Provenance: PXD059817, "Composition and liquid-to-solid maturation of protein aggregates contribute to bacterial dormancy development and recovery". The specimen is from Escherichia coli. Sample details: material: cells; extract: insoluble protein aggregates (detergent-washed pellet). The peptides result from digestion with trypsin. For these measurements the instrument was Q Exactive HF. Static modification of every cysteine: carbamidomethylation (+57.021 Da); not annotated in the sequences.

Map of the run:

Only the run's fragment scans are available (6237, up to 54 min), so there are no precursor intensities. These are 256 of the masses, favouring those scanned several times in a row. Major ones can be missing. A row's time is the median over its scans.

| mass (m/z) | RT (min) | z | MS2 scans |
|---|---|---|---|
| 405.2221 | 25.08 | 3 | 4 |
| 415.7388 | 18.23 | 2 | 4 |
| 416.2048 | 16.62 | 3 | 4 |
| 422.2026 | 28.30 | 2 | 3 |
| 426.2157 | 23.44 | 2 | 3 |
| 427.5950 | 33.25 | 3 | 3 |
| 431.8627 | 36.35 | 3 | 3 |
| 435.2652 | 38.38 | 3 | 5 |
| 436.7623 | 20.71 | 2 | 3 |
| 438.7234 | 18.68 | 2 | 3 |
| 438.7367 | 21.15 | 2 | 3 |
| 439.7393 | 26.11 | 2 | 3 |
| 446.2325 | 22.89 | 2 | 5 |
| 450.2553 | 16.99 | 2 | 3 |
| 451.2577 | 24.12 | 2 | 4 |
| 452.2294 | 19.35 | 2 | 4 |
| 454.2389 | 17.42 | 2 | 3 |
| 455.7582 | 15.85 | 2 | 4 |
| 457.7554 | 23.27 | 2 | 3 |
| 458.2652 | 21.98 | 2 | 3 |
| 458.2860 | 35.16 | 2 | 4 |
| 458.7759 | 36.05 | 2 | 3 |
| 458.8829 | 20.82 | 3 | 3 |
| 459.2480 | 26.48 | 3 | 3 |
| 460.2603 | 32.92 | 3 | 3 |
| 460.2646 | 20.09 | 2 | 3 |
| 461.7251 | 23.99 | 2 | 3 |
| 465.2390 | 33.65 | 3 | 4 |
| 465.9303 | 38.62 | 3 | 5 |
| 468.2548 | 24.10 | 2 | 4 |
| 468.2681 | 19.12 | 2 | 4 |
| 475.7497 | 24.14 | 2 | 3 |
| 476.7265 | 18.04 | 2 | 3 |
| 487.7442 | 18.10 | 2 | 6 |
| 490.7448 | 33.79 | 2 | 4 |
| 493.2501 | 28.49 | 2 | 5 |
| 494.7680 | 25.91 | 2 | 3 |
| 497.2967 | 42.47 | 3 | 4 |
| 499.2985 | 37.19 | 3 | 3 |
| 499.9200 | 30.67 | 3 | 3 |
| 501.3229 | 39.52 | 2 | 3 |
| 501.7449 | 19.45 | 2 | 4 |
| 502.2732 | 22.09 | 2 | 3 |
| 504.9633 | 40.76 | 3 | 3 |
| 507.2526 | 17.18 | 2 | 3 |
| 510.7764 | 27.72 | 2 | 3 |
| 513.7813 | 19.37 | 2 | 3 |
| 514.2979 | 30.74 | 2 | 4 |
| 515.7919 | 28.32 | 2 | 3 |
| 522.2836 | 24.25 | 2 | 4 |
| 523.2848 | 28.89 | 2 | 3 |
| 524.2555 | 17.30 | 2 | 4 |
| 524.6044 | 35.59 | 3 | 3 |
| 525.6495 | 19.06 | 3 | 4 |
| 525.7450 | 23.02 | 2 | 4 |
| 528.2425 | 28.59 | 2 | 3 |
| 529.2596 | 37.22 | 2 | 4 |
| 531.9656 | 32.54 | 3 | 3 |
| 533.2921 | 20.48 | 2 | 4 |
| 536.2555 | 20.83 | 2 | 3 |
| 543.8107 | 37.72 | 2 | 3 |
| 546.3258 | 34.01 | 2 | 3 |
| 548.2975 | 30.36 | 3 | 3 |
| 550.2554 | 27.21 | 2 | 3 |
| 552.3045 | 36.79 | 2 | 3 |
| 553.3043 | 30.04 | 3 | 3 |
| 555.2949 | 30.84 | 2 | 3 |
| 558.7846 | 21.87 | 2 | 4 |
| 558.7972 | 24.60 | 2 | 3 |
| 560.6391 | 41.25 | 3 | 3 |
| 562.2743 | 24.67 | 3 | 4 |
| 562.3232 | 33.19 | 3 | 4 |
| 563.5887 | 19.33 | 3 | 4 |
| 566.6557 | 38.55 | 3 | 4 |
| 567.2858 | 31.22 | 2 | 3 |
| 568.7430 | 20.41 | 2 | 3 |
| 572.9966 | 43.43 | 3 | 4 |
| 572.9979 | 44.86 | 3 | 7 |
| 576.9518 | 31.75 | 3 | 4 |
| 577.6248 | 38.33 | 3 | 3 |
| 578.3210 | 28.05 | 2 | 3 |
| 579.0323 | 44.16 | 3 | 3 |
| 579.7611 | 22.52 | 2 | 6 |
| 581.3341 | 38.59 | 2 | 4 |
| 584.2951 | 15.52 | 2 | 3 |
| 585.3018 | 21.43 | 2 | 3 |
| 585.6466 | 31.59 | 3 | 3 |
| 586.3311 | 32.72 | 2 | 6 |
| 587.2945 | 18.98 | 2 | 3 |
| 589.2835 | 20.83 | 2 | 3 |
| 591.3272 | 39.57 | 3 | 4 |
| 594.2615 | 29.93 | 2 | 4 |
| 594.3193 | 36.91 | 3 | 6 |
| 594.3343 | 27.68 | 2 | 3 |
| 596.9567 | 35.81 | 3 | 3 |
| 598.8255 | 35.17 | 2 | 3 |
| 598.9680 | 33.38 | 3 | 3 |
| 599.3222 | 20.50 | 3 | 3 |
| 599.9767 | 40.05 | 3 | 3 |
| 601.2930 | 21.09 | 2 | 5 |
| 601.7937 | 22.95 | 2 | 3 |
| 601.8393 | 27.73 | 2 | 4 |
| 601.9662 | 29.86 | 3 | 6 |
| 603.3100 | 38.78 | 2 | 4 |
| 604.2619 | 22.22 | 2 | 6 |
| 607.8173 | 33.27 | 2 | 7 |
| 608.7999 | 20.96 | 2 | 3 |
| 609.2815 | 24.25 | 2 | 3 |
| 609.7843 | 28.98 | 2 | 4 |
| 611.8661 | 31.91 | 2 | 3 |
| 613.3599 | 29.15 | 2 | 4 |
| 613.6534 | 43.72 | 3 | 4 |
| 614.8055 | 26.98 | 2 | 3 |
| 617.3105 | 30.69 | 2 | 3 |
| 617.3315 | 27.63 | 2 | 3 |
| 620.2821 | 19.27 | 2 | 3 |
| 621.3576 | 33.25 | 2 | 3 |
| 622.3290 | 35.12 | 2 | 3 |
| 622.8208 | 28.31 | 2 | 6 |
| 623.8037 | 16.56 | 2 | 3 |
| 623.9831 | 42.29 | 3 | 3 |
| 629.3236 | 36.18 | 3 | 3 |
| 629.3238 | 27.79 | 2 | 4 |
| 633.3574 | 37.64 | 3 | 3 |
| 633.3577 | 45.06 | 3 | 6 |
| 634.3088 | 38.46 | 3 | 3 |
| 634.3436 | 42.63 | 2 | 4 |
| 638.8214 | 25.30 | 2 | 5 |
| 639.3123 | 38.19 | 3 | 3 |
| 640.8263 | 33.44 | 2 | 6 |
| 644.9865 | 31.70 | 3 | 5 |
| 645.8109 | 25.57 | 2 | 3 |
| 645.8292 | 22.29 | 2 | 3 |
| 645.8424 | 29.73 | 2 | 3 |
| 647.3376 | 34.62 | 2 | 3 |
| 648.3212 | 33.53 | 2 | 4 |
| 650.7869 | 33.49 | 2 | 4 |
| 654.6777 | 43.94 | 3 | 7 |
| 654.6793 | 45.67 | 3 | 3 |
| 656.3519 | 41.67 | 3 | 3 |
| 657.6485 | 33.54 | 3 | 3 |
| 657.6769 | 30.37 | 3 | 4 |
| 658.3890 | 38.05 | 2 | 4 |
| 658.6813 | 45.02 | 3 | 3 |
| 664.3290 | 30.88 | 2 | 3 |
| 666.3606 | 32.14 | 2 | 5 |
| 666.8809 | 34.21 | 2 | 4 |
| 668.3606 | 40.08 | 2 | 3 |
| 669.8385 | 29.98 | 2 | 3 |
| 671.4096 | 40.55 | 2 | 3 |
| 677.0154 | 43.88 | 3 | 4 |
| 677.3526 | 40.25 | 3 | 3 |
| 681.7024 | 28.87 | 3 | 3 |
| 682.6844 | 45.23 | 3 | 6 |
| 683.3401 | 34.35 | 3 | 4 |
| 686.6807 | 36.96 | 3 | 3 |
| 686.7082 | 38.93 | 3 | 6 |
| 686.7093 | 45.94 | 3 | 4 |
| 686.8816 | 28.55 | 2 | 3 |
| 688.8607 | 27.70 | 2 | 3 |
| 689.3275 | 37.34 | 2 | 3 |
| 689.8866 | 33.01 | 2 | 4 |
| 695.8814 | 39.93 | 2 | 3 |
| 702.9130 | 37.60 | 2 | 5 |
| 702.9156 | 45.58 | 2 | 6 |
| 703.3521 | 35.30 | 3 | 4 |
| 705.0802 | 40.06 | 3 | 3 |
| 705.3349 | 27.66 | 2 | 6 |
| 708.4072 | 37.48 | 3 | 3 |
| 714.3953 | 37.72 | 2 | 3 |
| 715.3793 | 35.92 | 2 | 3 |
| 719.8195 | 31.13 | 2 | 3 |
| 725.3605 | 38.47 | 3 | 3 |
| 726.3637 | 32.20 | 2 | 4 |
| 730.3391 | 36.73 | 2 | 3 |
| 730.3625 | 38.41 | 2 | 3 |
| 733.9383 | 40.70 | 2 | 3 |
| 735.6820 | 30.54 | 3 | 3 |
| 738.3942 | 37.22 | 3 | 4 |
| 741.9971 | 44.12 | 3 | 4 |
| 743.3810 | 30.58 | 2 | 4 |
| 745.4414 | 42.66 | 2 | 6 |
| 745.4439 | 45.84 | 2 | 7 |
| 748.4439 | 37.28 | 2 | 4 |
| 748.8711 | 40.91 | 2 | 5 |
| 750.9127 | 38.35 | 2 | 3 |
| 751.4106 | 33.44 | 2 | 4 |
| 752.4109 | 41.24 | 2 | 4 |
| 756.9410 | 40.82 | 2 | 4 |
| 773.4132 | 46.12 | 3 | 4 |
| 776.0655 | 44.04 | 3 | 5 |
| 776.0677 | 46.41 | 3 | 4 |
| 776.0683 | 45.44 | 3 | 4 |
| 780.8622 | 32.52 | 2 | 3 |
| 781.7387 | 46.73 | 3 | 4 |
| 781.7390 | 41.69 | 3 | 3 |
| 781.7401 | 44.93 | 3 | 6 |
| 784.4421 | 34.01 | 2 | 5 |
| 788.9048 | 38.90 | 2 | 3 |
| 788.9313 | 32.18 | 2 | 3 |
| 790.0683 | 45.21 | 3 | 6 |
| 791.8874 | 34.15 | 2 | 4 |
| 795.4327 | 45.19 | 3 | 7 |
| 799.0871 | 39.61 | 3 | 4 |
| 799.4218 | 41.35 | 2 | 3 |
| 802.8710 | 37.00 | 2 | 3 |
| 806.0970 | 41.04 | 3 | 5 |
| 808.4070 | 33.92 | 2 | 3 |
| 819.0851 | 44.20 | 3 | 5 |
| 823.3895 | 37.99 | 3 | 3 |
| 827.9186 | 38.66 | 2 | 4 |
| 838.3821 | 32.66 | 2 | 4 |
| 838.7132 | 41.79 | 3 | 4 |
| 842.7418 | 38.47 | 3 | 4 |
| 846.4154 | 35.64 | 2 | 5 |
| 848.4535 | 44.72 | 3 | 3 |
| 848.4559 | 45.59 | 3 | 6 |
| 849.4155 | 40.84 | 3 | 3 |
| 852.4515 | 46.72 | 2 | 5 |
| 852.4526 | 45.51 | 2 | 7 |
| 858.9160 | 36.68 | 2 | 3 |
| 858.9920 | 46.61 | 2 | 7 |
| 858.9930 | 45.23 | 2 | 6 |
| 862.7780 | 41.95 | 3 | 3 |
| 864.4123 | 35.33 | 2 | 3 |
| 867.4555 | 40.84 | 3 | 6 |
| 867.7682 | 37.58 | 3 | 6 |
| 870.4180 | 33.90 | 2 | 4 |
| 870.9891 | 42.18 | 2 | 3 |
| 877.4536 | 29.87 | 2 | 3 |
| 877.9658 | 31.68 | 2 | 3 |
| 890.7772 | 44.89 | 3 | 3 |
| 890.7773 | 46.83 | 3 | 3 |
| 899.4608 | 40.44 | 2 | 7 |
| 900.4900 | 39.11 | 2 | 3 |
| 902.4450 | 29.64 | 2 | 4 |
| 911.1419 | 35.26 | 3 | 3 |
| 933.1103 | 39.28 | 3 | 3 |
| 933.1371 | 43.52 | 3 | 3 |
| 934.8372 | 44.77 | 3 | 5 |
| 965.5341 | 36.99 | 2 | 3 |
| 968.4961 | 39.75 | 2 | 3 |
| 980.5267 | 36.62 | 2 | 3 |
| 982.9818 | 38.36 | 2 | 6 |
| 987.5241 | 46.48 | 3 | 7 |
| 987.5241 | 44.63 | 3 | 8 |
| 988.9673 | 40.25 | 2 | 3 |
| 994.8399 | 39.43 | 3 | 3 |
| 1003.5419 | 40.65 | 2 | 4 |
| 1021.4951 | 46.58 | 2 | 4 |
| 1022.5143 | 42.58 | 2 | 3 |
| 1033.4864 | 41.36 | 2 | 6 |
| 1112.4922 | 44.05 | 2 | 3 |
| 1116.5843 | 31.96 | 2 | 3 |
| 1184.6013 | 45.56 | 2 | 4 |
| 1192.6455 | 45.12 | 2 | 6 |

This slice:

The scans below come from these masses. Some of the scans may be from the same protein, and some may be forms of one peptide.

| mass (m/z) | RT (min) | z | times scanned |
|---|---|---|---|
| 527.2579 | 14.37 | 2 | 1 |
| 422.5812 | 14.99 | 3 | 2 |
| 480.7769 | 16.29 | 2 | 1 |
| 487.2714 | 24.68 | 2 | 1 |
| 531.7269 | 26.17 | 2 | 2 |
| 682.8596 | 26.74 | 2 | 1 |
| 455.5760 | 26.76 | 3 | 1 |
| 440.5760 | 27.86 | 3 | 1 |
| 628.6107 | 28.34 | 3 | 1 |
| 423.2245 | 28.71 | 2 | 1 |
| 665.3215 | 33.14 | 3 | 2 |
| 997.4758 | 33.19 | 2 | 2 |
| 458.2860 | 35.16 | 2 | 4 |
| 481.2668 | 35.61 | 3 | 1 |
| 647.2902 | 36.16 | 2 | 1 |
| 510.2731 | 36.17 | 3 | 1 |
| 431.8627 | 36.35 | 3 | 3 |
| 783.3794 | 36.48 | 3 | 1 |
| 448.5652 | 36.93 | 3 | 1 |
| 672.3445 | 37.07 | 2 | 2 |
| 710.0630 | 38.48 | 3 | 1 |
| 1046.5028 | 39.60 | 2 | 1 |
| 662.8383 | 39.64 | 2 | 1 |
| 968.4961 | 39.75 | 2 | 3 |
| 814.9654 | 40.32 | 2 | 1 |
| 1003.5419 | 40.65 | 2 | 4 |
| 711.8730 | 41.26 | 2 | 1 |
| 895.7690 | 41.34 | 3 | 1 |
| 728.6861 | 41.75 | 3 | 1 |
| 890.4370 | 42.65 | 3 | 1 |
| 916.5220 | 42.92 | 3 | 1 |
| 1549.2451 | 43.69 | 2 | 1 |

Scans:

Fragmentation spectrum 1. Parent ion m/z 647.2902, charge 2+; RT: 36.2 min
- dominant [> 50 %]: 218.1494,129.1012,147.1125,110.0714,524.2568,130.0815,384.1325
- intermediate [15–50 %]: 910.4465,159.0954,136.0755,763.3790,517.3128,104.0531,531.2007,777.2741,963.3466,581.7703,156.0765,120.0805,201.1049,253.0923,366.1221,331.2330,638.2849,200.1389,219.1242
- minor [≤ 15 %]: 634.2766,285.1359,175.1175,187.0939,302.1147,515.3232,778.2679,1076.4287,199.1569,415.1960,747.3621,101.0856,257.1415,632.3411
Peak assignments: 147.1125 is y_1, 218.1494 is y_2, 331.2330 is y_3, 517.3128 is y_4, 632.3411 is y_5, 763.3790 is y_6, 910.4465 is y_7, 524.2568 is y_8^2, 581.7703 is y_9^2, 384.1325 is b_3, 531.2007 is b_4, 777.2741 is b_6, 963.3466 is b_7, 1076.4287 is b_8, 129.1012 is y_1-18, 200.1389 is y_2-18, 366.1221 is b_3-18, 638.2849 is prec-18^2, 253.0923 is int DH, 257.1415 is int HF-28, 285.1359 is int HF, 302.1147 is int DW, 415.1960 is int DWL, 104.0531 is immonium M, 110.0714 is immonium H, 120.0805 is immonium F
Best hit: MDHFMDWLAK, almost certain
Source protein: Formate acetyltransferase 1 (pflB, P09373)

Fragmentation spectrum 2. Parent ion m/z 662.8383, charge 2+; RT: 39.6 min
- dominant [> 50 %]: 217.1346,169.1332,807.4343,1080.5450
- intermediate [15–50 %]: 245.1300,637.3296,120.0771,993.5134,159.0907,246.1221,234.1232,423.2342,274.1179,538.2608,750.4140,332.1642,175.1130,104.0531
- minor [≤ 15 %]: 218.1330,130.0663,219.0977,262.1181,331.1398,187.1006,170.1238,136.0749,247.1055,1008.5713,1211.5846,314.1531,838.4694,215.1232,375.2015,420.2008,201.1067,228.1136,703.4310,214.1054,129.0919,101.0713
Peak assignments: 423.2342 is y_3, 538.2608 is y_4, 637.3296 is y_5, 750.4140 is y_6, 807.4343 is y_7, 993.5134 is y_8, 1080.5450 is y_9, 1211.5846 is y_10, 245.1300 is b_2, 332.1642 is b_3, 314.1531 is b_3-18, 217.1346 is a_2, 246.1221 is int SW-28, 274.1179 is int SW, 331.1398 is int SWG, 104.0531 is immonium M, 159.0907 is immonium W
Best hit: LMSWGLVDTFR, almost certain
Source protein: Exodeoxyribonuclease III (xthA, P09030)

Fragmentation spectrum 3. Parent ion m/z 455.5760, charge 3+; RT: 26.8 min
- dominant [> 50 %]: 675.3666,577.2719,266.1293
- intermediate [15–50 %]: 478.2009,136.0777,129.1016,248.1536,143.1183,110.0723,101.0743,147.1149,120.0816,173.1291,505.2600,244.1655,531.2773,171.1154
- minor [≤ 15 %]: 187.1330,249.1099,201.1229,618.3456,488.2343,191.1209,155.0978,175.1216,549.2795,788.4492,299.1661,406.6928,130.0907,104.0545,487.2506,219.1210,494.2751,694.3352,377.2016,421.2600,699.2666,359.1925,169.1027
Peak assignments: 147.1149 is y_1, 377.2016 is y_3, 505.2600 is y_4, 618.3456 is y_5, 675.3666 is y_6, 788.4492 is y_7, 478.2009 is b_4, 577.2719 is b_5, 129.1016 is y_1-18, 359.1925 is y_3-18, 487.2506 is y_4-18, 488.2343 is y_4-17, 549.2795 is a_5, 110.0723 is immonium H
Best hit: HQPDVIGLQETK, almost certain
Source protein: Exodeoxyribonuclease III (xthA, P09030)

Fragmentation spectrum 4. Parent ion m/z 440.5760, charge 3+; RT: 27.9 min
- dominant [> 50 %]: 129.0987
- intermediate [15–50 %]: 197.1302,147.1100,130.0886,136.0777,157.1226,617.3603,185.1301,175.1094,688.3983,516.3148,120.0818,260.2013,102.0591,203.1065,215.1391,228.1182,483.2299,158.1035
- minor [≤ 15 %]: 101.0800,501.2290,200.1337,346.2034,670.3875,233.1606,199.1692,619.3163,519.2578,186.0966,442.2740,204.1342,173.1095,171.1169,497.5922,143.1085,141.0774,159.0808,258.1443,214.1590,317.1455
Peak assignments: 147.1100 is y_1, 346.2034 is y_3, 516.3148 is y_5, 617.3603 is y_6, 688.3983 is y_7, 203.1065 is b_2, 130.0886 is y_1-17, 258.1443 is y_2-17, 442.2740 is y_4-17, 670.3875 is y_7-18, 501.2290 is b_6-18, 175.1094 is a_2, 317.1455 is int SSAA
Best hit: TTSSAAIATGLAQK, highly likely
Source protein: Septum site-determining protein MinD (minD, P0AEZ5)

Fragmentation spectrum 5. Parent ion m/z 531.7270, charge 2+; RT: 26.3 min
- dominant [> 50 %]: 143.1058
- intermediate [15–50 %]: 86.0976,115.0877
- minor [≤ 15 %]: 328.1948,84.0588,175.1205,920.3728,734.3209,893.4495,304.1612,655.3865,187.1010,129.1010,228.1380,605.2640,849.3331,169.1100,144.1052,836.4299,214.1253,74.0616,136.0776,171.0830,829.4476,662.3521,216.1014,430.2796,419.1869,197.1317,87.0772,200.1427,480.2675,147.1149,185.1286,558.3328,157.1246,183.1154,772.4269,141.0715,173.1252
Peak assignments: 175.1205 is y_1, 304.1612 is y_2, 419.1869 is y_3, 605.2640 is y_4, 734.3209 is y_5, 849.3331 is y_6, 920.3728 is y_7, 115.0877 is a_2
Best hit: AAADEWDER, almost certain
Source protein: Acidic protein MsyB (msyB, P25738)

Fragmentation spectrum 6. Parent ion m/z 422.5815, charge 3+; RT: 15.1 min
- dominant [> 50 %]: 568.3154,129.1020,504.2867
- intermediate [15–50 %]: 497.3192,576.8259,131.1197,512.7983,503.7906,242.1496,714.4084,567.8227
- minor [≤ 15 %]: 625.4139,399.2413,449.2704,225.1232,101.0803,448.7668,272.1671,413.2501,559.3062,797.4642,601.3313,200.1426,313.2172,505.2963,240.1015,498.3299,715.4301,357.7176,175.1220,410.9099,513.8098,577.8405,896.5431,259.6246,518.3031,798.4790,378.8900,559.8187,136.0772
Peak assignments: 497.3192 is y_4, 625.4139 is y_5, 797.4642 is y_7, 399.2413 is y_7^2, 896.5431 is y_8, 448.7668 is y_8^2, 512.7983 is y_9^2, 576.8259 is y_10^2, 242.1496 is b_2, 129.1020 is y_1-18, 503.7906 is y_9-18^2, 504.2867 is y_9-17^2, 567.8227 is y_10-18^2, 568.3154 is y_10-17^2, 225.1232 is b_2-17, 449.2704 is y_8^2+i
Best hit: LQQVGDKPRPK, almost certain
Source protein: Transcription termination/antitermination protein NusG (nusG, P0AFG1)

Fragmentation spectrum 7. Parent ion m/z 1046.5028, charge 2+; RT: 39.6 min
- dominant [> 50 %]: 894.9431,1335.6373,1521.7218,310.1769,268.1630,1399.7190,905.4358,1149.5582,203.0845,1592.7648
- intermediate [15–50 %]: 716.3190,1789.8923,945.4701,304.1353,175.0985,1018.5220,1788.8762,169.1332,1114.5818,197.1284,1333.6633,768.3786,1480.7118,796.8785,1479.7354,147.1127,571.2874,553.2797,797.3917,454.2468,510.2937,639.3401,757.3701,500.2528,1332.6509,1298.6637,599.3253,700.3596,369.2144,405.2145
Peak assignments: 147.1127 is y_1, 310.1769 is y_2, 510.2937 is y_4, 639.3401 is y_5, 768.3786 is y_6, 905.4358 is y_7, 1018.5220 is y_8, 1149.5582 is y_9, 1335.6373 is y_10, 1521.7218 is y_11, 1592.7648 is y_12, 796.8785 is y_12^2, 1788.8762 is y_14, 894.9431 is y_14^2, 945.4701 is y_15^2, 203.0845 is b_2, 304.1353 is b_3, 500.2528 is b_5, 571.2874 is b_6, 757.3701 is b_7, 553.2797 is b_6-18, 169.1332 is int PV-28, 197.1284 is int PV, 369.2144 is int TPVA, 454.2468 is int PVAW, 1789.8923 is y_14+i
Best hit: AMTPVAWWMLHEETVYK, almost certain
Source protein: Acid stress chaperone HdeB (hdeB, P0AET2)

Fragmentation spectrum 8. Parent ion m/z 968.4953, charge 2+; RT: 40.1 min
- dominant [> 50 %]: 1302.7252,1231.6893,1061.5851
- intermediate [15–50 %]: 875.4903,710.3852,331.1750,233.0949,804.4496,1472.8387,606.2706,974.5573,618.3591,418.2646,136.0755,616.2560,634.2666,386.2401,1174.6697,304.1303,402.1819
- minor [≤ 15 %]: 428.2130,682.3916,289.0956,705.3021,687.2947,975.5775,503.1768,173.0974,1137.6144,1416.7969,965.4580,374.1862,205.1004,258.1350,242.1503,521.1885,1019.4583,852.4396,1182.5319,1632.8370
Peak assignments: 418.2646 is y_4, 804.4496 is y_8, 875.4903 is y_9, 974.5573 is y_10, 1061.5851 is y_11, 1174.6697 is y_12, 1231.6893 is y_13, 1302.7252 is y_14, 1472.8387 is y_16, 1632.8370 is y_17, 852.4396 is y_18^2, 233.0949 is b_2, 304.1303 is b_3, 521.1885 is b_5, 634.2666 is b_6, 705.3021 is b_7, 503.1768 is b_5-18, 616.2560 is b_6-18, 687.2947 is b_7-18, 205.1004 is a_2, 606.2706 is a_6, 242.1503 is int GIA, 289.0956 is int ACG, 402.1819 is int ACGI
Best hit: TMACGIAGLSVAADSLSAIK, almost certain
Source protein: Formate acetyltransferase 1 (pflB, P09373)

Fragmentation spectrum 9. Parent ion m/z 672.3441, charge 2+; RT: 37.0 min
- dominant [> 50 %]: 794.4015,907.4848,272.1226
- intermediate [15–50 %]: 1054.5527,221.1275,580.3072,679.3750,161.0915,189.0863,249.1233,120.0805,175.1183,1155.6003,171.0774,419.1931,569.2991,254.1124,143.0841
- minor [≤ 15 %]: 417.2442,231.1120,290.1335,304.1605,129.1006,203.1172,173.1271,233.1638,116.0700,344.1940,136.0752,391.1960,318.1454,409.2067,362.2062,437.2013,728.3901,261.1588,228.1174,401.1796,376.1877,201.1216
Peak assignments: 175.1183 is y_1, 304.1605 is y_2, 417.2442 is y_3, 580.3072 is y_4, 679.3750 is y_5, 794.4015 is y_6, 907.4848 is y_7, 1054.5527 is y_8, 1155.6003 is y_9, 189.0863 is b_2, 290.1335 is b_3, 437.2013 is b_4, 569.2991 is y_9-18^2, 171.0774 is b_2-18, 272.1226 is b_3-18, 419.1931 is b_4-18, 161.0915 is a_2, 409.2067 is a_4, 221.1275 is int TF-28, 231.1120 is int TF-18, 233.1638 is int FL-28, 249.1233 is int TF, 261.1588 is int FL, 344.1940 is int TFL-18, 362.2062 is int TFL, 376.1877 is int FLD, 120.0805 is immonium F, 136.0752 is immonium Y
Best hit: TSTFLDVYIER, almost certain
Source protein: Formate acetyltransferase 1 (pflB, P09373)

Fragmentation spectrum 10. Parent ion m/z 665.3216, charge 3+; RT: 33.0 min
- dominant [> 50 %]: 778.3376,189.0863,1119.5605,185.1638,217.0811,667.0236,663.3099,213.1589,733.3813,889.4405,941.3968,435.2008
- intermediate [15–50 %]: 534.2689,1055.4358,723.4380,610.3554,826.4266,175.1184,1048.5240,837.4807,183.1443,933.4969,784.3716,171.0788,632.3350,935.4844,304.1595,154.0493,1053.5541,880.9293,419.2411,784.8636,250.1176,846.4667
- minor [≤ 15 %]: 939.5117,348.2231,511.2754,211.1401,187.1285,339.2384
Peak assignments: 175.1184 is y_1, 304.1595 is y_2, 435.2008 is y_3, 534.2689 is y_4, 663.3099 is y_5, 778.3376 is y_6, 941.3968 is y_7, 1055.4358 is y_8, 784.3716 is y_13^2, 889.4405 is y_15^2, 217.0811 is b_2, 826.4266 is b_8, 939.5117 is b_9, 1053.5541 is b_10, 880.9293 is y_15-17^2, 189.0863 is a_2, 185.1638 is int VL-28, 213.1589 is int VL, 339.2384 is int PIK, 610.3554 is int PIKGDV
Best hit: SEPIKGDVLNYDEVMER, almost certain
Source protein: Formate acetyltransferase 1 (pflB, P09373)

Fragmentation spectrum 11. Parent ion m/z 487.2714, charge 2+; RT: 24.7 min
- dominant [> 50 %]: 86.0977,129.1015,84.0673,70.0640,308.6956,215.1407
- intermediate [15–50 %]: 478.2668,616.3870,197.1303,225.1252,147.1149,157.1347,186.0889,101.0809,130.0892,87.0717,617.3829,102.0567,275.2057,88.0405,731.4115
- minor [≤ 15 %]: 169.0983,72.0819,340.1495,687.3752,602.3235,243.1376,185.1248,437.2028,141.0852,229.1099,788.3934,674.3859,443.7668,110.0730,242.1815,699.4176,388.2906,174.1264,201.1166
Peak assignments: 147.1149 is y_1, 275.2057 is y_2, 388.2906 is y_3, 616.3870 is y_5, 308.6956 is y_5^2, 731.4115 is y_6, 243.1376 is b_2, 129.1015 is y_1-18, 225.1252 is b_2-18, 340.1495 is b_3-18, 437.2028 is b_4-18, 102.0567 is a_1, 215.1407 is a_2, 478.2668 is prec-18^2, 70.0640 is immonium P, 86.0977 is immonium L/I, 88.0405 is immonium D
Best hit: ELDPMIKK, almost certain
Source protein: Formate acetyltransferase 1 (pflB, P09373)

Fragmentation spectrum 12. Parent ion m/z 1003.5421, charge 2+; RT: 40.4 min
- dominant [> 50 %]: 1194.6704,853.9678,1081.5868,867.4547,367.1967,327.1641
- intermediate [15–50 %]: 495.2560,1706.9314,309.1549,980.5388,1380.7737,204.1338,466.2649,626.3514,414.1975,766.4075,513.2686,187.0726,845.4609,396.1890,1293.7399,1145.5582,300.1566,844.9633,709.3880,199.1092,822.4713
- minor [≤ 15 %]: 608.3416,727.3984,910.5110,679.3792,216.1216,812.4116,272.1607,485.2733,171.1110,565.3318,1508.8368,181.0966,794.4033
Peak assignments: 204.1338 is y_2, 367.1967 is y_3, 466.2649 is y_4, 565.3318 is y_5, 679.3792 is y_6, 766.4075 is y_7, 867.4547 is y_8, 980.5388 is y_9, 1081.5868 is y_10, 1194.6704 is y_11, 1293.7399 is y_12, 1380.7737 is y_13, 1508.8368 is y_14, 1706.9314 is y_16, 853.9678 is y_16^2, 910.5110 is y_17^2, 187.0726 is b_2, 300.1566 is b_3, 812.4116 is b_8, 844.9633 is y_16-18^2, 845.4609 is y_16-17^2, 794.4033 is b_8-18, 272.1607 is a_3, 171.1110 is int PT-28, 181.0966 is int PT-18, 199.1092 is int PT, 309.1549 is int PTQ-18, 327.1641 is int PTQ, 414.1975 is int PTQS, 513.2686 is int PTQSV, 626.3514 is int PTQSVL
Best hit: DAIPTQSVLTITSNVVYGK, almost certain
Source protein: Formate acetyltransferase 1 (pflB, P09373)

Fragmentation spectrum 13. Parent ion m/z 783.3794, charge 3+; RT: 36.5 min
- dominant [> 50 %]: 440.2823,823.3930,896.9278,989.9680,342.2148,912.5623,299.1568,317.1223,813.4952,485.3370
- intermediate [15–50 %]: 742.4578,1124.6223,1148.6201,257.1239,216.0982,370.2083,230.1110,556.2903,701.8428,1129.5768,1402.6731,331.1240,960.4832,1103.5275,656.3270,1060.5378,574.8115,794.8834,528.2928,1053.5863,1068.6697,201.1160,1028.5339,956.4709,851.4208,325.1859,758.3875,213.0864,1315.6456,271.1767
Peak assignments: 1028.5339 is y_9, 1129.5768 is y_10, 1315.6456 is y_12, 1402.6731 is y_13, 701.8428 is y_13^2, 794.8834 is y_14^2, 823.3930 is y_15^2, 896.9278 is y_16^2, 989.9680 is y_17^2, 1103.5275 is y_20^2, 257.1239 is b_4, 370.2083 is b_5, 556.2903 is b_6, 342.2148 is a_5, 528.2928 is a_6
Best hit: AAGGLWFGWSGETGNEDQPLKK, almost certain
Source protein: Trehalose-6-phosphate synthase (otsA, Q8XCE7)

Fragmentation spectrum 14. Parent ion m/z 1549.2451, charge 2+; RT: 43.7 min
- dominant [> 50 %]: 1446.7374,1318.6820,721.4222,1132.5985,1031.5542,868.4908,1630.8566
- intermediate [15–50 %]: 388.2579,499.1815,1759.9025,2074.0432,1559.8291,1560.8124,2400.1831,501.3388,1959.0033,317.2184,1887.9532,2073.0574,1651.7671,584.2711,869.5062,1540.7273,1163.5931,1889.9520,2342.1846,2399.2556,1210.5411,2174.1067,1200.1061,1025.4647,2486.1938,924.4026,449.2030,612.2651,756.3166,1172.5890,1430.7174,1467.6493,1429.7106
Peak assignments: 317.2184 is y_3, 388.2579 is y_4, 501.3388 is y_5, 721.4222 is y_7, 868.4908 is y_8, 1031.5542 is y_9, 1132.5985 is y_10, 1318.6820 is y_11, 1446.7374 is y_12, 1559.8291 is y_13, 1630.8566 is y_14, 1759.9025 is y_15, 1887.9532 is y_16, 1959.0033 is y_17, 2073.0574 is y_18, 2174.1067 is y_19, 2342.1846 is y_21, 1200.1061 is y_22^2, 2486.1938 is y_23, 499.1815 is b_4, 612.2651 is b_5, 756.3166 is b_7, 924.4026 is b_9, 1025.4647 is b_10, 1210.5411 is b_12, 1467.6493 is b_14, 1651.7671 is b_16, 1429.7106 is y_12-17, 1430.7174 is y_26-17^2, 584.2711 is a_5, 1540.7273 is prec-17^2, 449.2030 is int GYDI, 2074.0432 is y_18+i
Best hit: YGYDISGPATNAQEAIQWTYFGYLAAVK, almost certain
Source protein: Formate acetyltransferase 1 (pflB, P09373)

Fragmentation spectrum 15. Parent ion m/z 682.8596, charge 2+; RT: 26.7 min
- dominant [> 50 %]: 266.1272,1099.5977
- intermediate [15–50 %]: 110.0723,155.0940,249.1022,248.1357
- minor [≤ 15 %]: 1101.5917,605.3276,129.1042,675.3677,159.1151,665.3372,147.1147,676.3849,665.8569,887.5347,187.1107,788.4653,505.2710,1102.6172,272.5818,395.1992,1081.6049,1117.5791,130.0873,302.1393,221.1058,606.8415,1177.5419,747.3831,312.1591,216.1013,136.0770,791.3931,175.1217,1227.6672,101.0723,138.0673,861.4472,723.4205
Same neutral mass as scan 3, in a different charge state and at about the same time. Recurring here: that scan's y_1, y_4, y_6 and y_7.
Peak assignments: 147.1147 is y_1, 505.2710 is y_4, 675.3677 is y_6, 788.4653 is y_7, 887.5347 is y_8, 1099.5977 is y_10, 1227.6672 is y_11, 266.1272 is b_2, 747.3831 is b_7, 1117.5791 is b_10, 129.1042 is y_1-18, 130.0873 is y_1-17, 1081.6049 is y_10-18, 605.3276 is y_11-18^2, 249.1022 is b_2-17, 312.1591 is int PDV, 101.0723 is immonium Q, 110.0723 is immonium H
Best hit: HQPDVIGLQETK, almost certain
Source protein: Exodeoxyribonuclease III (xthA, P09030)

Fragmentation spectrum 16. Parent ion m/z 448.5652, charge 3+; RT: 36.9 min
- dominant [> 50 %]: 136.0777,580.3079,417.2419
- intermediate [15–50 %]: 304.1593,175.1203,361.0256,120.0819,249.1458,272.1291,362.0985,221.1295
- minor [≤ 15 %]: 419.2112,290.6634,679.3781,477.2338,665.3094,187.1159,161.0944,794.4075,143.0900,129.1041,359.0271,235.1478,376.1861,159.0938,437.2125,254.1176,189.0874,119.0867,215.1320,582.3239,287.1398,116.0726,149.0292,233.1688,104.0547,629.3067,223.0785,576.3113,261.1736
Same neutral mass as scan 9, in a different charge state and at about the same time. Recurring here: that scan's b_2, y_1, y_2, y_3, y_4, y_5 and y_6.
Peak assignments: 175.1203 is y_1, 304.1593 is y_2, 417.2419 is y_3, 580.3079 is y_4, 290.6634 is y_4^2, 679.3781 is y_5, 794.4075 is y_6, 189.0874 is b_2, 665.3094 is b_6, 287.1398 is y_2-17, 272.1291 is b_3-18, 161.0944 is a_2, 376.1861 is int FLD, 477.2338 is int TFLD, 120.0819 is immonium F, 136.0777 is immonium Y
Best hit: TSTFLDVYIER, almost certain
Source protein: Formate acetyltransferase 1 (pflB, P09373)

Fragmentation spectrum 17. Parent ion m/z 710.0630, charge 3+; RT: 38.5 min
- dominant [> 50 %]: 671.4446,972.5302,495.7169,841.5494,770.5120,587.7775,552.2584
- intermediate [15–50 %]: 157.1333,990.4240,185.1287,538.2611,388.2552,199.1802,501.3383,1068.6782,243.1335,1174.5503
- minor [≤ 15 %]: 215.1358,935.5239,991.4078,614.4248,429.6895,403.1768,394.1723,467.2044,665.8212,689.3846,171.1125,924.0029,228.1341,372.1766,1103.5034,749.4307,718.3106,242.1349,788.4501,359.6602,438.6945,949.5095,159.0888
Peak assignments: 388.2552 is y_4, 501.3383 is y_5, 614.4248 is y_6, 671.4446 is y_7, 770.5120 is y_8, 841.5494 is y_9, 1068.6782 is y_12, 924.0029 is y_20^2, 972.5302 is y_21^2, 185.1287 is b_2, 1174.5503 is b_13, 587.7775 is b_13^2, 157.1333 is a_2, 171.1125 is int GL, 228.1341 is int GGL
Best hit: IAPPDEHAASAGGLAVGILGALK, highly likely
Source protein: Trehalose-6-phosphate synthase (otsA, Q8XCE7)

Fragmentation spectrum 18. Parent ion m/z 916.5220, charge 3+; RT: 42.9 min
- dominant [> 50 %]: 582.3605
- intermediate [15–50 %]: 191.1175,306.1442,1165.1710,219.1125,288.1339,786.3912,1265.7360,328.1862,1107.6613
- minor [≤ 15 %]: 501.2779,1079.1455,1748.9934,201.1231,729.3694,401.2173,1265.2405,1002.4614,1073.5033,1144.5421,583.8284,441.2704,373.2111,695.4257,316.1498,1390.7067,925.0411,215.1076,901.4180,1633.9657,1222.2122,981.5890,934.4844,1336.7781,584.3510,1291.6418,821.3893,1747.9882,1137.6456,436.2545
Peak assignments: 582.3605 is y_5, 1137.6456 is y_10, 1265.7360 is y_11, 1336.7781 is y_12, 1633.9657 is y_15, 1748.9934 is y_16, 1079.1455 is y_20^2, 1107.6613 is y_21^2, 1165.1710 is y_22^2, 1265.2405 is y_24^2, 219.1125 is b_2, 306.1442 is b_3, 288.1339 is b_3-18, 401.2173 is b_4-18, 191.1175 is a_2, 201.1231 is int SI, 316.1498 is int SID, 328.1862 is int LVD, 436.2545 is int IPPQ
Best hit: AFSIDGPVLVDVVVAKEELAIPPQIK, highly likely
Source protein: Pyruvate dehydrogenase [ubiquinone] (poxB, P07003)

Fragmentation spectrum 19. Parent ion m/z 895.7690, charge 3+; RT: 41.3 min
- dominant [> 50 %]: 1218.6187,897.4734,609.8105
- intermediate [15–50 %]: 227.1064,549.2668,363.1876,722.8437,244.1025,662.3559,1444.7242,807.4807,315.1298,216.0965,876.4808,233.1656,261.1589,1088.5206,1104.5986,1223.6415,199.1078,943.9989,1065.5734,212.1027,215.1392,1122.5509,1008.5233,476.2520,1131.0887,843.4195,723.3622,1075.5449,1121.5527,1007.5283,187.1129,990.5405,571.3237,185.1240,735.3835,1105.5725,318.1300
Peak assignments: 363.1876 is y_3, 549.2668 is y_4, 662.3559 is y_5, 876.4808 is y_7, 1007.5283 is y_8, 1121.5527 is y_9, 1218.6187 is y_10, 609.8105 is y_10^2, 1444.7242 is y_12, 843.4195 is y_15^2, 261.1589 is b_2, 476.2520 is b_4, 571.3237 is b_5-18, 735.3835 is b_6-17, 233.1656 is a_2, 212.1027 is int PN, 215.1392 is int TL, 216.0965 is int NT, 1008.5233 is y_8+i, 1122.5509 is y_9+i
Best hit: FLNTLYTM[Oxidation]GPSPEPNMTILWSEK, almost certain
Source protein: Formate acetyltransferase 1 (pflB, P09373)

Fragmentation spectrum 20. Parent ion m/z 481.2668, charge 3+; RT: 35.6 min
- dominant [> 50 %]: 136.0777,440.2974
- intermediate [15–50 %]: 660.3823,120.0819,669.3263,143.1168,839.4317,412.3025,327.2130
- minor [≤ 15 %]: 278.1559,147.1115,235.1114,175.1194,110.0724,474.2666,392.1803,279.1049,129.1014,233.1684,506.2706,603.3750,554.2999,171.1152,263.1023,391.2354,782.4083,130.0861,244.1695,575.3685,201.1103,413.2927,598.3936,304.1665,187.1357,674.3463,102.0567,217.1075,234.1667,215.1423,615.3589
Peak assignments: 147.1115 is y_1, 278.1559 is y_2, 391.2354 is y_3, 554.2999 is y_4, 669.3263 is y_5, 782.4083 is y_6, 839.4317 is y_7, 327.2130 is b_3, 440.2974 is b_4, 660.3823 is b_6, 129.1014 is y_1-18, 130.0861 is y_1-17, 412.3025 is a_4, 392.1803 is int IDY, 136.0777 is immonium Y
Best hit: RVALYGIDYLMK, almost certain
Source protein: Formate acetyltransferase 1 (pflB, P09373)

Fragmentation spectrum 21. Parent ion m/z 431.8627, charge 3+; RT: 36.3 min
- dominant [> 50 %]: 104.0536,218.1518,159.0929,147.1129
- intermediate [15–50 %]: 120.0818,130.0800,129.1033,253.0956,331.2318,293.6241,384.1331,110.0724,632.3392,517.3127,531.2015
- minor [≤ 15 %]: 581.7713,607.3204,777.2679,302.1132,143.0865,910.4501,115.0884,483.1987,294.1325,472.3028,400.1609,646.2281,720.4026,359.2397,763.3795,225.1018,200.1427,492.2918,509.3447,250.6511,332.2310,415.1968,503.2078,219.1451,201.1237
The same neutral mass as scan 1, in a different charge state and at about the same time. Shared peaks include that scan's y_1, y_2, y_3, y_4, y_5, y_6, y_7 and y_9^2.
Peak assignments: 147.1129 is y_1, 218.1518 is y_2, 331.2318 is y_3, 517.3127 is y_4, 632.3392 is y_5, 763.3795 is y_6, 910.4501 is y_7, 581.7713 is y_9^2, 384.1331 is b_3, 531.2015 is b_4, 777.2679 is b_6, 129.1033 is y_1-18, 201.1237 is y_2-17, 503.2078 is a_4, 302.1132 is int DW, 400.1609 is int DHF, 415.1968 is int DWL, 104.0536 is immonium M, 110.0724 is immonium H, 120.0818 is immonium F, 159.0929 is immonium W
Best hit: MDHFMDWLAK, almost certain
Source protein: Formate acetyltransferase 1 (pflB, P09373)

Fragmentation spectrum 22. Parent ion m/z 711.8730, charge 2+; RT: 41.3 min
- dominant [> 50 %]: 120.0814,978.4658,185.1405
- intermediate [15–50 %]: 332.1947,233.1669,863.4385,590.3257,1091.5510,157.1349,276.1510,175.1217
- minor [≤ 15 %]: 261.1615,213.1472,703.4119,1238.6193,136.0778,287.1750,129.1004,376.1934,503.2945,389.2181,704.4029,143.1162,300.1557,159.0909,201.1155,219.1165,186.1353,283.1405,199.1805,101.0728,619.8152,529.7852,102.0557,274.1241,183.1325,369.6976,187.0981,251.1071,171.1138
Peak assignments: 175.1217 is y_1, 503.2945 is y_4, 590.3257 is y_5, 703.4119 is y_6, 863.4385 is y_7, 978.4658 is y_8, 1091.5510 is y_9, 1238.6193 is y_10, 619.8152 is y_10^2, 332.1947 is b_3, 157.1349 is a_2, 233.1669 is int FL-28, 261.1615 is int FL, 274.1241 is int CL, 120.0814 is immonium F
Best hit: LAFLDCLSNLTR, almost certain
Source protein: Trehalose-6-phosphate synthase (otsA, Q8XCE7)

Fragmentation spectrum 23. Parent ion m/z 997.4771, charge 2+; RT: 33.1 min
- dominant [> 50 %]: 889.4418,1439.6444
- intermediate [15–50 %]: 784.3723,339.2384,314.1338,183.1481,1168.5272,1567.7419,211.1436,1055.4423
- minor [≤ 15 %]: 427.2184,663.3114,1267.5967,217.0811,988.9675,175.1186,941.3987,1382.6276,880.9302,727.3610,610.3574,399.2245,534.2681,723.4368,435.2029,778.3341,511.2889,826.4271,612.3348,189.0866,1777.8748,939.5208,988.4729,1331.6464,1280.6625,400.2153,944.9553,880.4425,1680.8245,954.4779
Same neutral mass as scan 10, in a different charge state and at about the same time. The peaks in common include scan 10's y_3, y_4, y_5, y_6, y_7, y_8, y_13^2 and y_15^2.
Peak assignments: 175.1186 is y_1, 435.2029 is y_3, 534.2681 is y_4, 663.3114 is y_5, 778.3341 is y_6, 941.3987 is y_7, 1055.4423 is y_8, 1168.5272 is y_9, 1267.5967 is y_10, 1382.6276 is y_11, 1439.6444 is y_12, 1567.7419 is y_13, 784.3723 is y_13^2, 1680.8245 is y_14, 1777.8748 is y_15, 889.4418 is y_15^2, 217.0811 is b_2, 314.1338 is b_3, 427.2184 is b_4, 612.3348 is b_6, 727.3610 is b_7, 826.4271 is b_8, 939.5208 is b_9, 1331.6464 is b_12, 880.4425 is y_15-18^2, 880.9302 is y_15-17^2, 944.9553 is y_16-18^2, 189.0866 is a_2, 399.2245 is a_4, 988.4729 is prec-18^2, 988.9675 is prec-17^2, 183.1481 is int PI-28, 211.1436 is int PI, 339.2384 is int PIK, 400.2153 is int KGDV, 511.2889 is int PIKGD, 610.3574 is int PIKGDV
Best hit: SEPIKGDVLNYDEVMER, almost certain
Source protein: Formate acetyltransferase 1 (pflB, P09373)

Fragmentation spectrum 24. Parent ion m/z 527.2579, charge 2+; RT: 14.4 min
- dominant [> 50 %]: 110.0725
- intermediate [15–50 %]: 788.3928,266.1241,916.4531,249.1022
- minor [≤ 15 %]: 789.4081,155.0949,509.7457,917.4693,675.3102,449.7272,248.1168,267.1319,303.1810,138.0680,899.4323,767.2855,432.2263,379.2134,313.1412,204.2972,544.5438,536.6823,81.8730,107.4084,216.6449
Peak assignments: 303.1810 is y_3, 432.2263 is y_4, 675.3102 is y_6, 788.3928 is y_7, 916.4531 is y_8, 266.1241 is b_2, 379.2134 is b_3, 899.4323 is y_8-17, 449.7272 is y_8-18^2, 248.1168 is b_2-18, 249.1022 is b_2-17, 110.0725 is immonium H
Best hit: HQLENEAGR, almost certain
Source protein: Trehalose-6-phosphate synthase (otsA, Q8XCE7)

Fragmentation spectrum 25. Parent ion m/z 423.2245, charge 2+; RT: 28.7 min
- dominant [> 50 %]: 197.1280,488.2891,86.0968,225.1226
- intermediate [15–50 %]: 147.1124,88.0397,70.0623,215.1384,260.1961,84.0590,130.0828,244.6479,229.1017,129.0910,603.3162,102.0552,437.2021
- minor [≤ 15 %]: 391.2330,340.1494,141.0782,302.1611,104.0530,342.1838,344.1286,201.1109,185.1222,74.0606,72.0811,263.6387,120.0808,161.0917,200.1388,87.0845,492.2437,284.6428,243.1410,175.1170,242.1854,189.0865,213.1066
Against scan 11, the neutral mass is about 128.09 Da lighter. Recurring here: scan 11's y_1. Moved by the same mass, divided by the ion's charge: that scan's y_3 to 260.1961 (y_2 here), y_5 to 488.2891 (y_4 here), y_5^2 to 244.6479 (y_4^2 here), y_6 to 603.3162 (y_5 here).
Peak assignments: 147.1124 is y_1, 260.1961 is y_2, 391.2330 is y_3, 488.2891 is y_4, 244.6479 is y_4^2, 603.3162 is y_5, 302.1611 is y_5^2, 242.1854 is y_2-18, 225.1226 is b_2-18, 340.1494 is b_3-18, 437.2021 is b_4-18, 102.0552 is a_1, 215.1384 is a_2, 229.1017 is int PM, 342.1838 is int PMI, 344.1286 is int DPM, 86.0968 is immonium L/I, 88.0397 is immonium D, 104.0530 is immonium M
Best hit: ELDPMIK, almost certain
Source protein: Formate acetyltransferase 1 (pflB, P09373)

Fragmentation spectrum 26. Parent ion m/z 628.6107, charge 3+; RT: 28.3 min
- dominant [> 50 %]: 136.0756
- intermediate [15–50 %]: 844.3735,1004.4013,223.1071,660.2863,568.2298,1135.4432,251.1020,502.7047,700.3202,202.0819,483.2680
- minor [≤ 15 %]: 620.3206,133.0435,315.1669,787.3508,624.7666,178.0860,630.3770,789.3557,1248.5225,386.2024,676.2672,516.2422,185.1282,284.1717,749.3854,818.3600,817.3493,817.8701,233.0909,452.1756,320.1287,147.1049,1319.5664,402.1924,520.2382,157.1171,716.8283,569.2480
Peak assignments: 284.1717 is y_2, 483.2680 is y_5, 700.3202 is y_7, 787.3508 is y_8, 844.3735 is y_9, 1004.4013 is y_10, 502.7047 is y_10^2, 1135.4432 is y_11, 568.2298 is y_11^2, 1248.5225 is y_12, 624.7666 is y_12^2, 1319.5664 is y_13, 660.2863 is y_13^2, 716.8283 is y_14^2, 251.1020 is b_2, 452.1756 is b_4, 749.3854 is b_7, 233.0909 is b_2-18, 223.1071 is a_2, 185.1282 is int IA, 202.0819 is int SN, 315.1669 is int SNI, 386.2024 is int SNIA, 133.0435 is immonium C(cam), 136.0756 is immonium Y
Best hit: YSSNIALMCGSGCAGAHK, almost certain
Source protein: Pyruvate dehydrogenase [ubiquinone] (poxB, P07003)

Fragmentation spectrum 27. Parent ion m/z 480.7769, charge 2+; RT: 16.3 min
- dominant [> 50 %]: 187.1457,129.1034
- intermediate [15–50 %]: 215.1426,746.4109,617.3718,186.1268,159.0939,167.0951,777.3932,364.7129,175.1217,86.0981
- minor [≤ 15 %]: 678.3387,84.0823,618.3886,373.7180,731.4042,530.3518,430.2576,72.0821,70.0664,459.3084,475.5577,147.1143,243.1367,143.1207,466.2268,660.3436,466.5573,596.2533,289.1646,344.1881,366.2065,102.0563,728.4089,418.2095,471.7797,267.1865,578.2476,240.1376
Peak assignments: 175.1217 is y_1, 459.3084 is y_4, 530.3518 is y_5, 617.3718 is y_6, 746.4109 is y_7, 373.7180 is y_7^2, 430.2576 is y_8^2, 215.1426 is b_2, 344.1881 is b_3, 728.4089 is y_7-18, 364.7129 is y_7-18^2, 187.1457 is a_2, 471.7797 is prec-18^2, 243.1367 is int LE, 72.0821 is immonium V, 84.0823 is immonium K-17, 86.0981 is immonium L/I, 102.0563 is immonium E
Best hit: TLESAGVKR, almost certain
Source protein: Pyruvate dehydrogenase [ubiquinone] (poxB, P07003)

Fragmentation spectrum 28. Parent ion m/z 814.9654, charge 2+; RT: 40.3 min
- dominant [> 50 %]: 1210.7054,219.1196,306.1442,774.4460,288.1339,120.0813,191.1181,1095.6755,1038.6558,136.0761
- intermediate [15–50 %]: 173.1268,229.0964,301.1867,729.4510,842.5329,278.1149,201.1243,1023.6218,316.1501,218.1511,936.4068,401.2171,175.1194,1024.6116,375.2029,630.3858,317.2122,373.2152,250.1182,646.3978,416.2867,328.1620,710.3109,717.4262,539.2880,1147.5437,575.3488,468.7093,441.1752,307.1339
Peak assignments: 218.1511 is y_2, 416.2867 is y_4, 630.3858 is y_6, 729.4510 is y_7, 842.5329 is y_8, 1038.6558 is y_10, 1095.6755 is y_11, 1210.7054 is y_12, 306.1442 is b_3, 201.1243 is y_2-17, 288.1339 is b_3-18, 401.2171 is b_4-18, 191.1181 is a_2, 316.1501 is int SID, 120.0813 is immonium F
Best hit: AFSIDGPVLVDVVVAK, almost certain
Source protein: Pyruvate dehydrogenase [ubiquinone] (poxB, P07003)
Likely also present: FVQPGTQVYDLGCSLGAATLSVR/3 at m/z 813.75, with 175.1194 is y_1, 375.2029 is b_3, 575.3488 is y_5, 717.4262 is y_7, 774.4460 is y_8

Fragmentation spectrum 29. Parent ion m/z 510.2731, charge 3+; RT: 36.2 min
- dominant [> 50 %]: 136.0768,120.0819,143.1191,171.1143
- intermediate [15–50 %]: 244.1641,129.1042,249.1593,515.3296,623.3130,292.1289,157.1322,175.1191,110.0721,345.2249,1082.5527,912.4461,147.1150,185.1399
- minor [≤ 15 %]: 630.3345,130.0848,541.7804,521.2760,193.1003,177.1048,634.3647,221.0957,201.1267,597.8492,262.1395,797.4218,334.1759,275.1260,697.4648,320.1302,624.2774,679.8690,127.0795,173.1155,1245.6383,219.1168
Peak assignments: 147.1150 is y_1, 262.1395 is y_2, 521.2760 is y_4, 634.3647 is y_5, 797.4218 is y_6, 912.4461 is y_7, 1082.5527 is y_9, 541.7804 is y_9^2, 623.3130 is y_10^2, 171.1143 is b_2, 130.0848 is y_1-17, 143.1191 is a_2, 334.1759 is int LYG, 136.0768 is immonium Y
Best hit: VALYGIDYLMKDK, almost certain
Source protein: Formate acetyltransferase 1 (pflB, P09373)

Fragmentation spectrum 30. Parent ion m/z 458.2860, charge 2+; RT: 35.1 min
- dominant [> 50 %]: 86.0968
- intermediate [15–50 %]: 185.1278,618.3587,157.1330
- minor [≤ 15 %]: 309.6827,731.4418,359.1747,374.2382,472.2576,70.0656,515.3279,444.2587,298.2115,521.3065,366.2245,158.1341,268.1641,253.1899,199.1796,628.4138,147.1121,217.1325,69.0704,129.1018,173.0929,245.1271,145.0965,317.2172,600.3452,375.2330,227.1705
Peak assignments: 147.1121 is y_1, 317.2172 is y_3, 374.2382 is y_4, 521.3065 is y_5, 618.3587 is y_6, 309.6827 is y_6^2, 731.4418 is y_7, 366.2245 is y_7^2, 185.1278 is b_2, 298.2115 is b_3, 129.1018 is y_1-18, 157.1330 is a_2, 217.1325 is int PF-28, 245.1271 is int PF, 70.0656 is immonium P, 86.0968 is immonium L/I
Best hit: ALIPFGGIK, almost certain
Source protein: Formate acetyltransferase 1 (pflB, P09373)

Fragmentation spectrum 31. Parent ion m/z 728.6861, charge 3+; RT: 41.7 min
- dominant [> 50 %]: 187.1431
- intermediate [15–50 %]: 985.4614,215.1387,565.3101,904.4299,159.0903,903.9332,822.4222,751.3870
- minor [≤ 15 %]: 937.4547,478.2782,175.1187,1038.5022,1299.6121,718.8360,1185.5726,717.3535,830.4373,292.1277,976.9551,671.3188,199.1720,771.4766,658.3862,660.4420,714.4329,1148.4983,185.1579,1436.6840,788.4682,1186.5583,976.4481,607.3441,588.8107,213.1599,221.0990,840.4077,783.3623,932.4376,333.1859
Peak assignments: 175.1187 is y_1, 478.2782 is y_4, 565.3101 is y_5, 751.3870 is y_6, 822.4222 is y_7, 937.4547 is y_8, 1038.5022 is y_9, 1185.5726 is y_10, 1299.6121 is y_11, 1436.6840 is y_12, 718.8360 is y_12^2, 783.3623 is y_13^2, 903.9332 is y_16^2, 985.4614 is y_17^2, 215.1387 is b_2, 976.4481 is y_17-18^2, 976.9551 is y_17-17^2, 187.1431 is a_2, 292.1277 is int YGA, 159.0903 is immonium W, 904.4299 is y_16^2+i
Best hit: TLYGALEHNFTDAWSGFVR, almost certain
Source protein: Vitamin B12 transporter BtuB (btuB, Q8X714)

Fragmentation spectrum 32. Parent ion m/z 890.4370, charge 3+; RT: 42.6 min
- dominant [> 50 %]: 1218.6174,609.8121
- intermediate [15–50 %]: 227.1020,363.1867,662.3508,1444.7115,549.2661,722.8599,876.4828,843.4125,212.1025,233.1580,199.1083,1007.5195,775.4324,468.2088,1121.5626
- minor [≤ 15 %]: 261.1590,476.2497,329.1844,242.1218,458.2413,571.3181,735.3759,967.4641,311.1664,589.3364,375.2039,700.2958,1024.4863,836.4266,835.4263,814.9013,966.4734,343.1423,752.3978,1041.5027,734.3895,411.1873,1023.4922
Compared with scan 19, this peptide measures about 16.00 Da lighter. The peaks in common include scan 19's y_5, y_7, y_8, y_9, y_10, y_10^2, y_12 and y_15^2.
Peak assignments: 363.1867 is y_3, 549.2661 is y_4, 662.3508 is y_5, 775.4324 is y_6, 876.4828 is y_7, 1007.5195 is y_8, 1121.5626 is y_9, 1218.6174 is y_10, 609.8121 is y_10^2, 1444.7115 is y_12, 722.8599 is y_12^2, 814.9013 is y_14^2, 843.4125 is y_15^2, 261.1590 is b_2, 375.2039 is b_3, 476.2497 is b_4, 589.3364 is b_5, 752.3978 is b_6, 1041.5027 is b_9, 458.2413 is b_4-18, 571.3181 is b_5-18, 734.3895 is b_6-18, 735.3759 is b_6-17, 835.4263 is b_7-18, 966.4734 is b_8-18, 967.4641 is b_8-17, 1023.4922 is b_9-18, 1024.4863 is b_9-17, 199.1083 is int PE-28, 212.1025 is int PN, 227.1020 is int PE, 329.1844 is int LNT, 343.1423 is int PNM, 411.1873 is int PSPE, 836.4266 is b_7-18+i
Best hit: FLNTLYTMGPSPEPNMTILWSEK, almost certain
Source protein: Formate acetyltransferase 1 (pflB, P09373)

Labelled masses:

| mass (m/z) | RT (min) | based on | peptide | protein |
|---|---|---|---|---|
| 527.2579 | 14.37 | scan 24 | HQLENEAGR | otsA |
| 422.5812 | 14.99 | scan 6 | LQQVGDKPRPK | nusG |
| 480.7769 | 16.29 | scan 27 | TLESAGVKR | poxB |
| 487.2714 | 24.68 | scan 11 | ELDPMIKK | pflB |
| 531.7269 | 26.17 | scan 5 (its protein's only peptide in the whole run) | AAADEWDER | msyB (rests on one peptide) |
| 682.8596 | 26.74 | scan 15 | HQPDVIGLQETK | xthA |
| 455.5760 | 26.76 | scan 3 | HQPDVIGLQETK | xthA |
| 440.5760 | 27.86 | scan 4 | TTSSAAIATGLAQK | minD |
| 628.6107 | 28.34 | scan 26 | YSSNIALMCGSGCAGAHK | poxB |
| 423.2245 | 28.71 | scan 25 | ELDPMIK | pflB |
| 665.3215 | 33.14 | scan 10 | SEPIKGDVLNYDEVMER | pflB |
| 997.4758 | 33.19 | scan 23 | SEPIKGDVLNYDEVMER | pflB |
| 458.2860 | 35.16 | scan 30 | ALIPFGGIK | pflB |
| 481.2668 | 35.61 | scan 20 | RVALYGIDYLMK | pflB |
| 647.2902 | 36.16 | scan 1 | MDHFMDWLAK | pflB |
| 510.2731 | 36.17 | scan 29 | VALYGIDYLMKDK | pflB |
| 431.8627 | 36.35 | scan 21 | MDHFMDWLAK | pflB |
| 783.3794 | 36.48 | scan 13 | AAGGLWFGWSGETGNEDQPLKK | otsA |
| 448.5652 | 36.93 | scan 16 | TSTFLDVYIER | pflB |
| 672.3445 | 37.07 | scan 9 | TSTFLDVYIER | pflB |
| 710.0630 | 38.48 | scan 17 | IAPPDEHAASAGGLAVGILGALK | otsA |
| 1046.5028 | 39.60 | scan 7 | AMTPVAWWMLHEETVYK | hdeB |
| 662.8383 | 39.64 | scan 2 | LMSWGLVDTFR | xthA |
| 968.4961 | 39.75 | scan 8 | TMACGIAGLSVAADSLSAIK | pflB |
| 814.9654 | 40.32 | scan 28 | AFSIDGPVLVDVVVAK | poxB |
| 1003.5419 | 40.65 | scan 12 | DAIPTQSVLTITSNVVYGK | pflB |
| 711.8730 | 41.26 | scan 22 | LAFLDCLSNLTR | otsA |
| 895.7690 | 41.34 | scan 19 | FLNTLYTM[Oxidation]GPSPEPNMTILWSEK | pflB |
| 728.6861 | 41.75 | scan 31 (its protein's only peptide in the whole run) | TLYGALEHNFTDAWSGFVR | btuB (rests on one peptide) |
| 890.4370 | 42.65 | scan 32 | FLNTLYTMGPSPEPNMTILWSEK | pflB |
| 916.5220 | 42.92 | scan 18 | AFSIDGPVLVDVVVAKEELAIPPQIK | poxB |
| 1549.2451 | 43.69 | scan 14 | YGYDISGPATNAQEAIQWTYFGYLAAVK | pflB |

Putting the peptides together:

- Scans 1, 8, 9, 10, 11, 12, 14, 16, 19, 20, 21, 23, 25, 29, 30 and 32: 12 peptides of Formate acetyltransferase 1 (pflB, P09373). These scans cover residues 109-117, 129-136, 184-197, 241-268, 280-290, 357-379, 463-489, 522-541 and 597-615 of its 760 residues.
- Scans 2, 3 and 15: 2 peptides of Exodeoxyribonuclease III (xthA, P09030). These scans cover residues 25-36 and 190-200 of its 268 residues.
- Scans 13, 17, 22 and 24: 4 peptides of Trehalose-6-phosphate synthase (otsA, Q8XCE7). These scans cover residues 11-55, 192-203 and 312-320 of its 474 residues.
- Scans 18, 26, 27 and 28: 4 peptides of Pyruvate dehydrogenase [ubiquinone] (poxB, P07003). These scans cover residues 12-20, 200-217 and 514-539 of its 572 residues.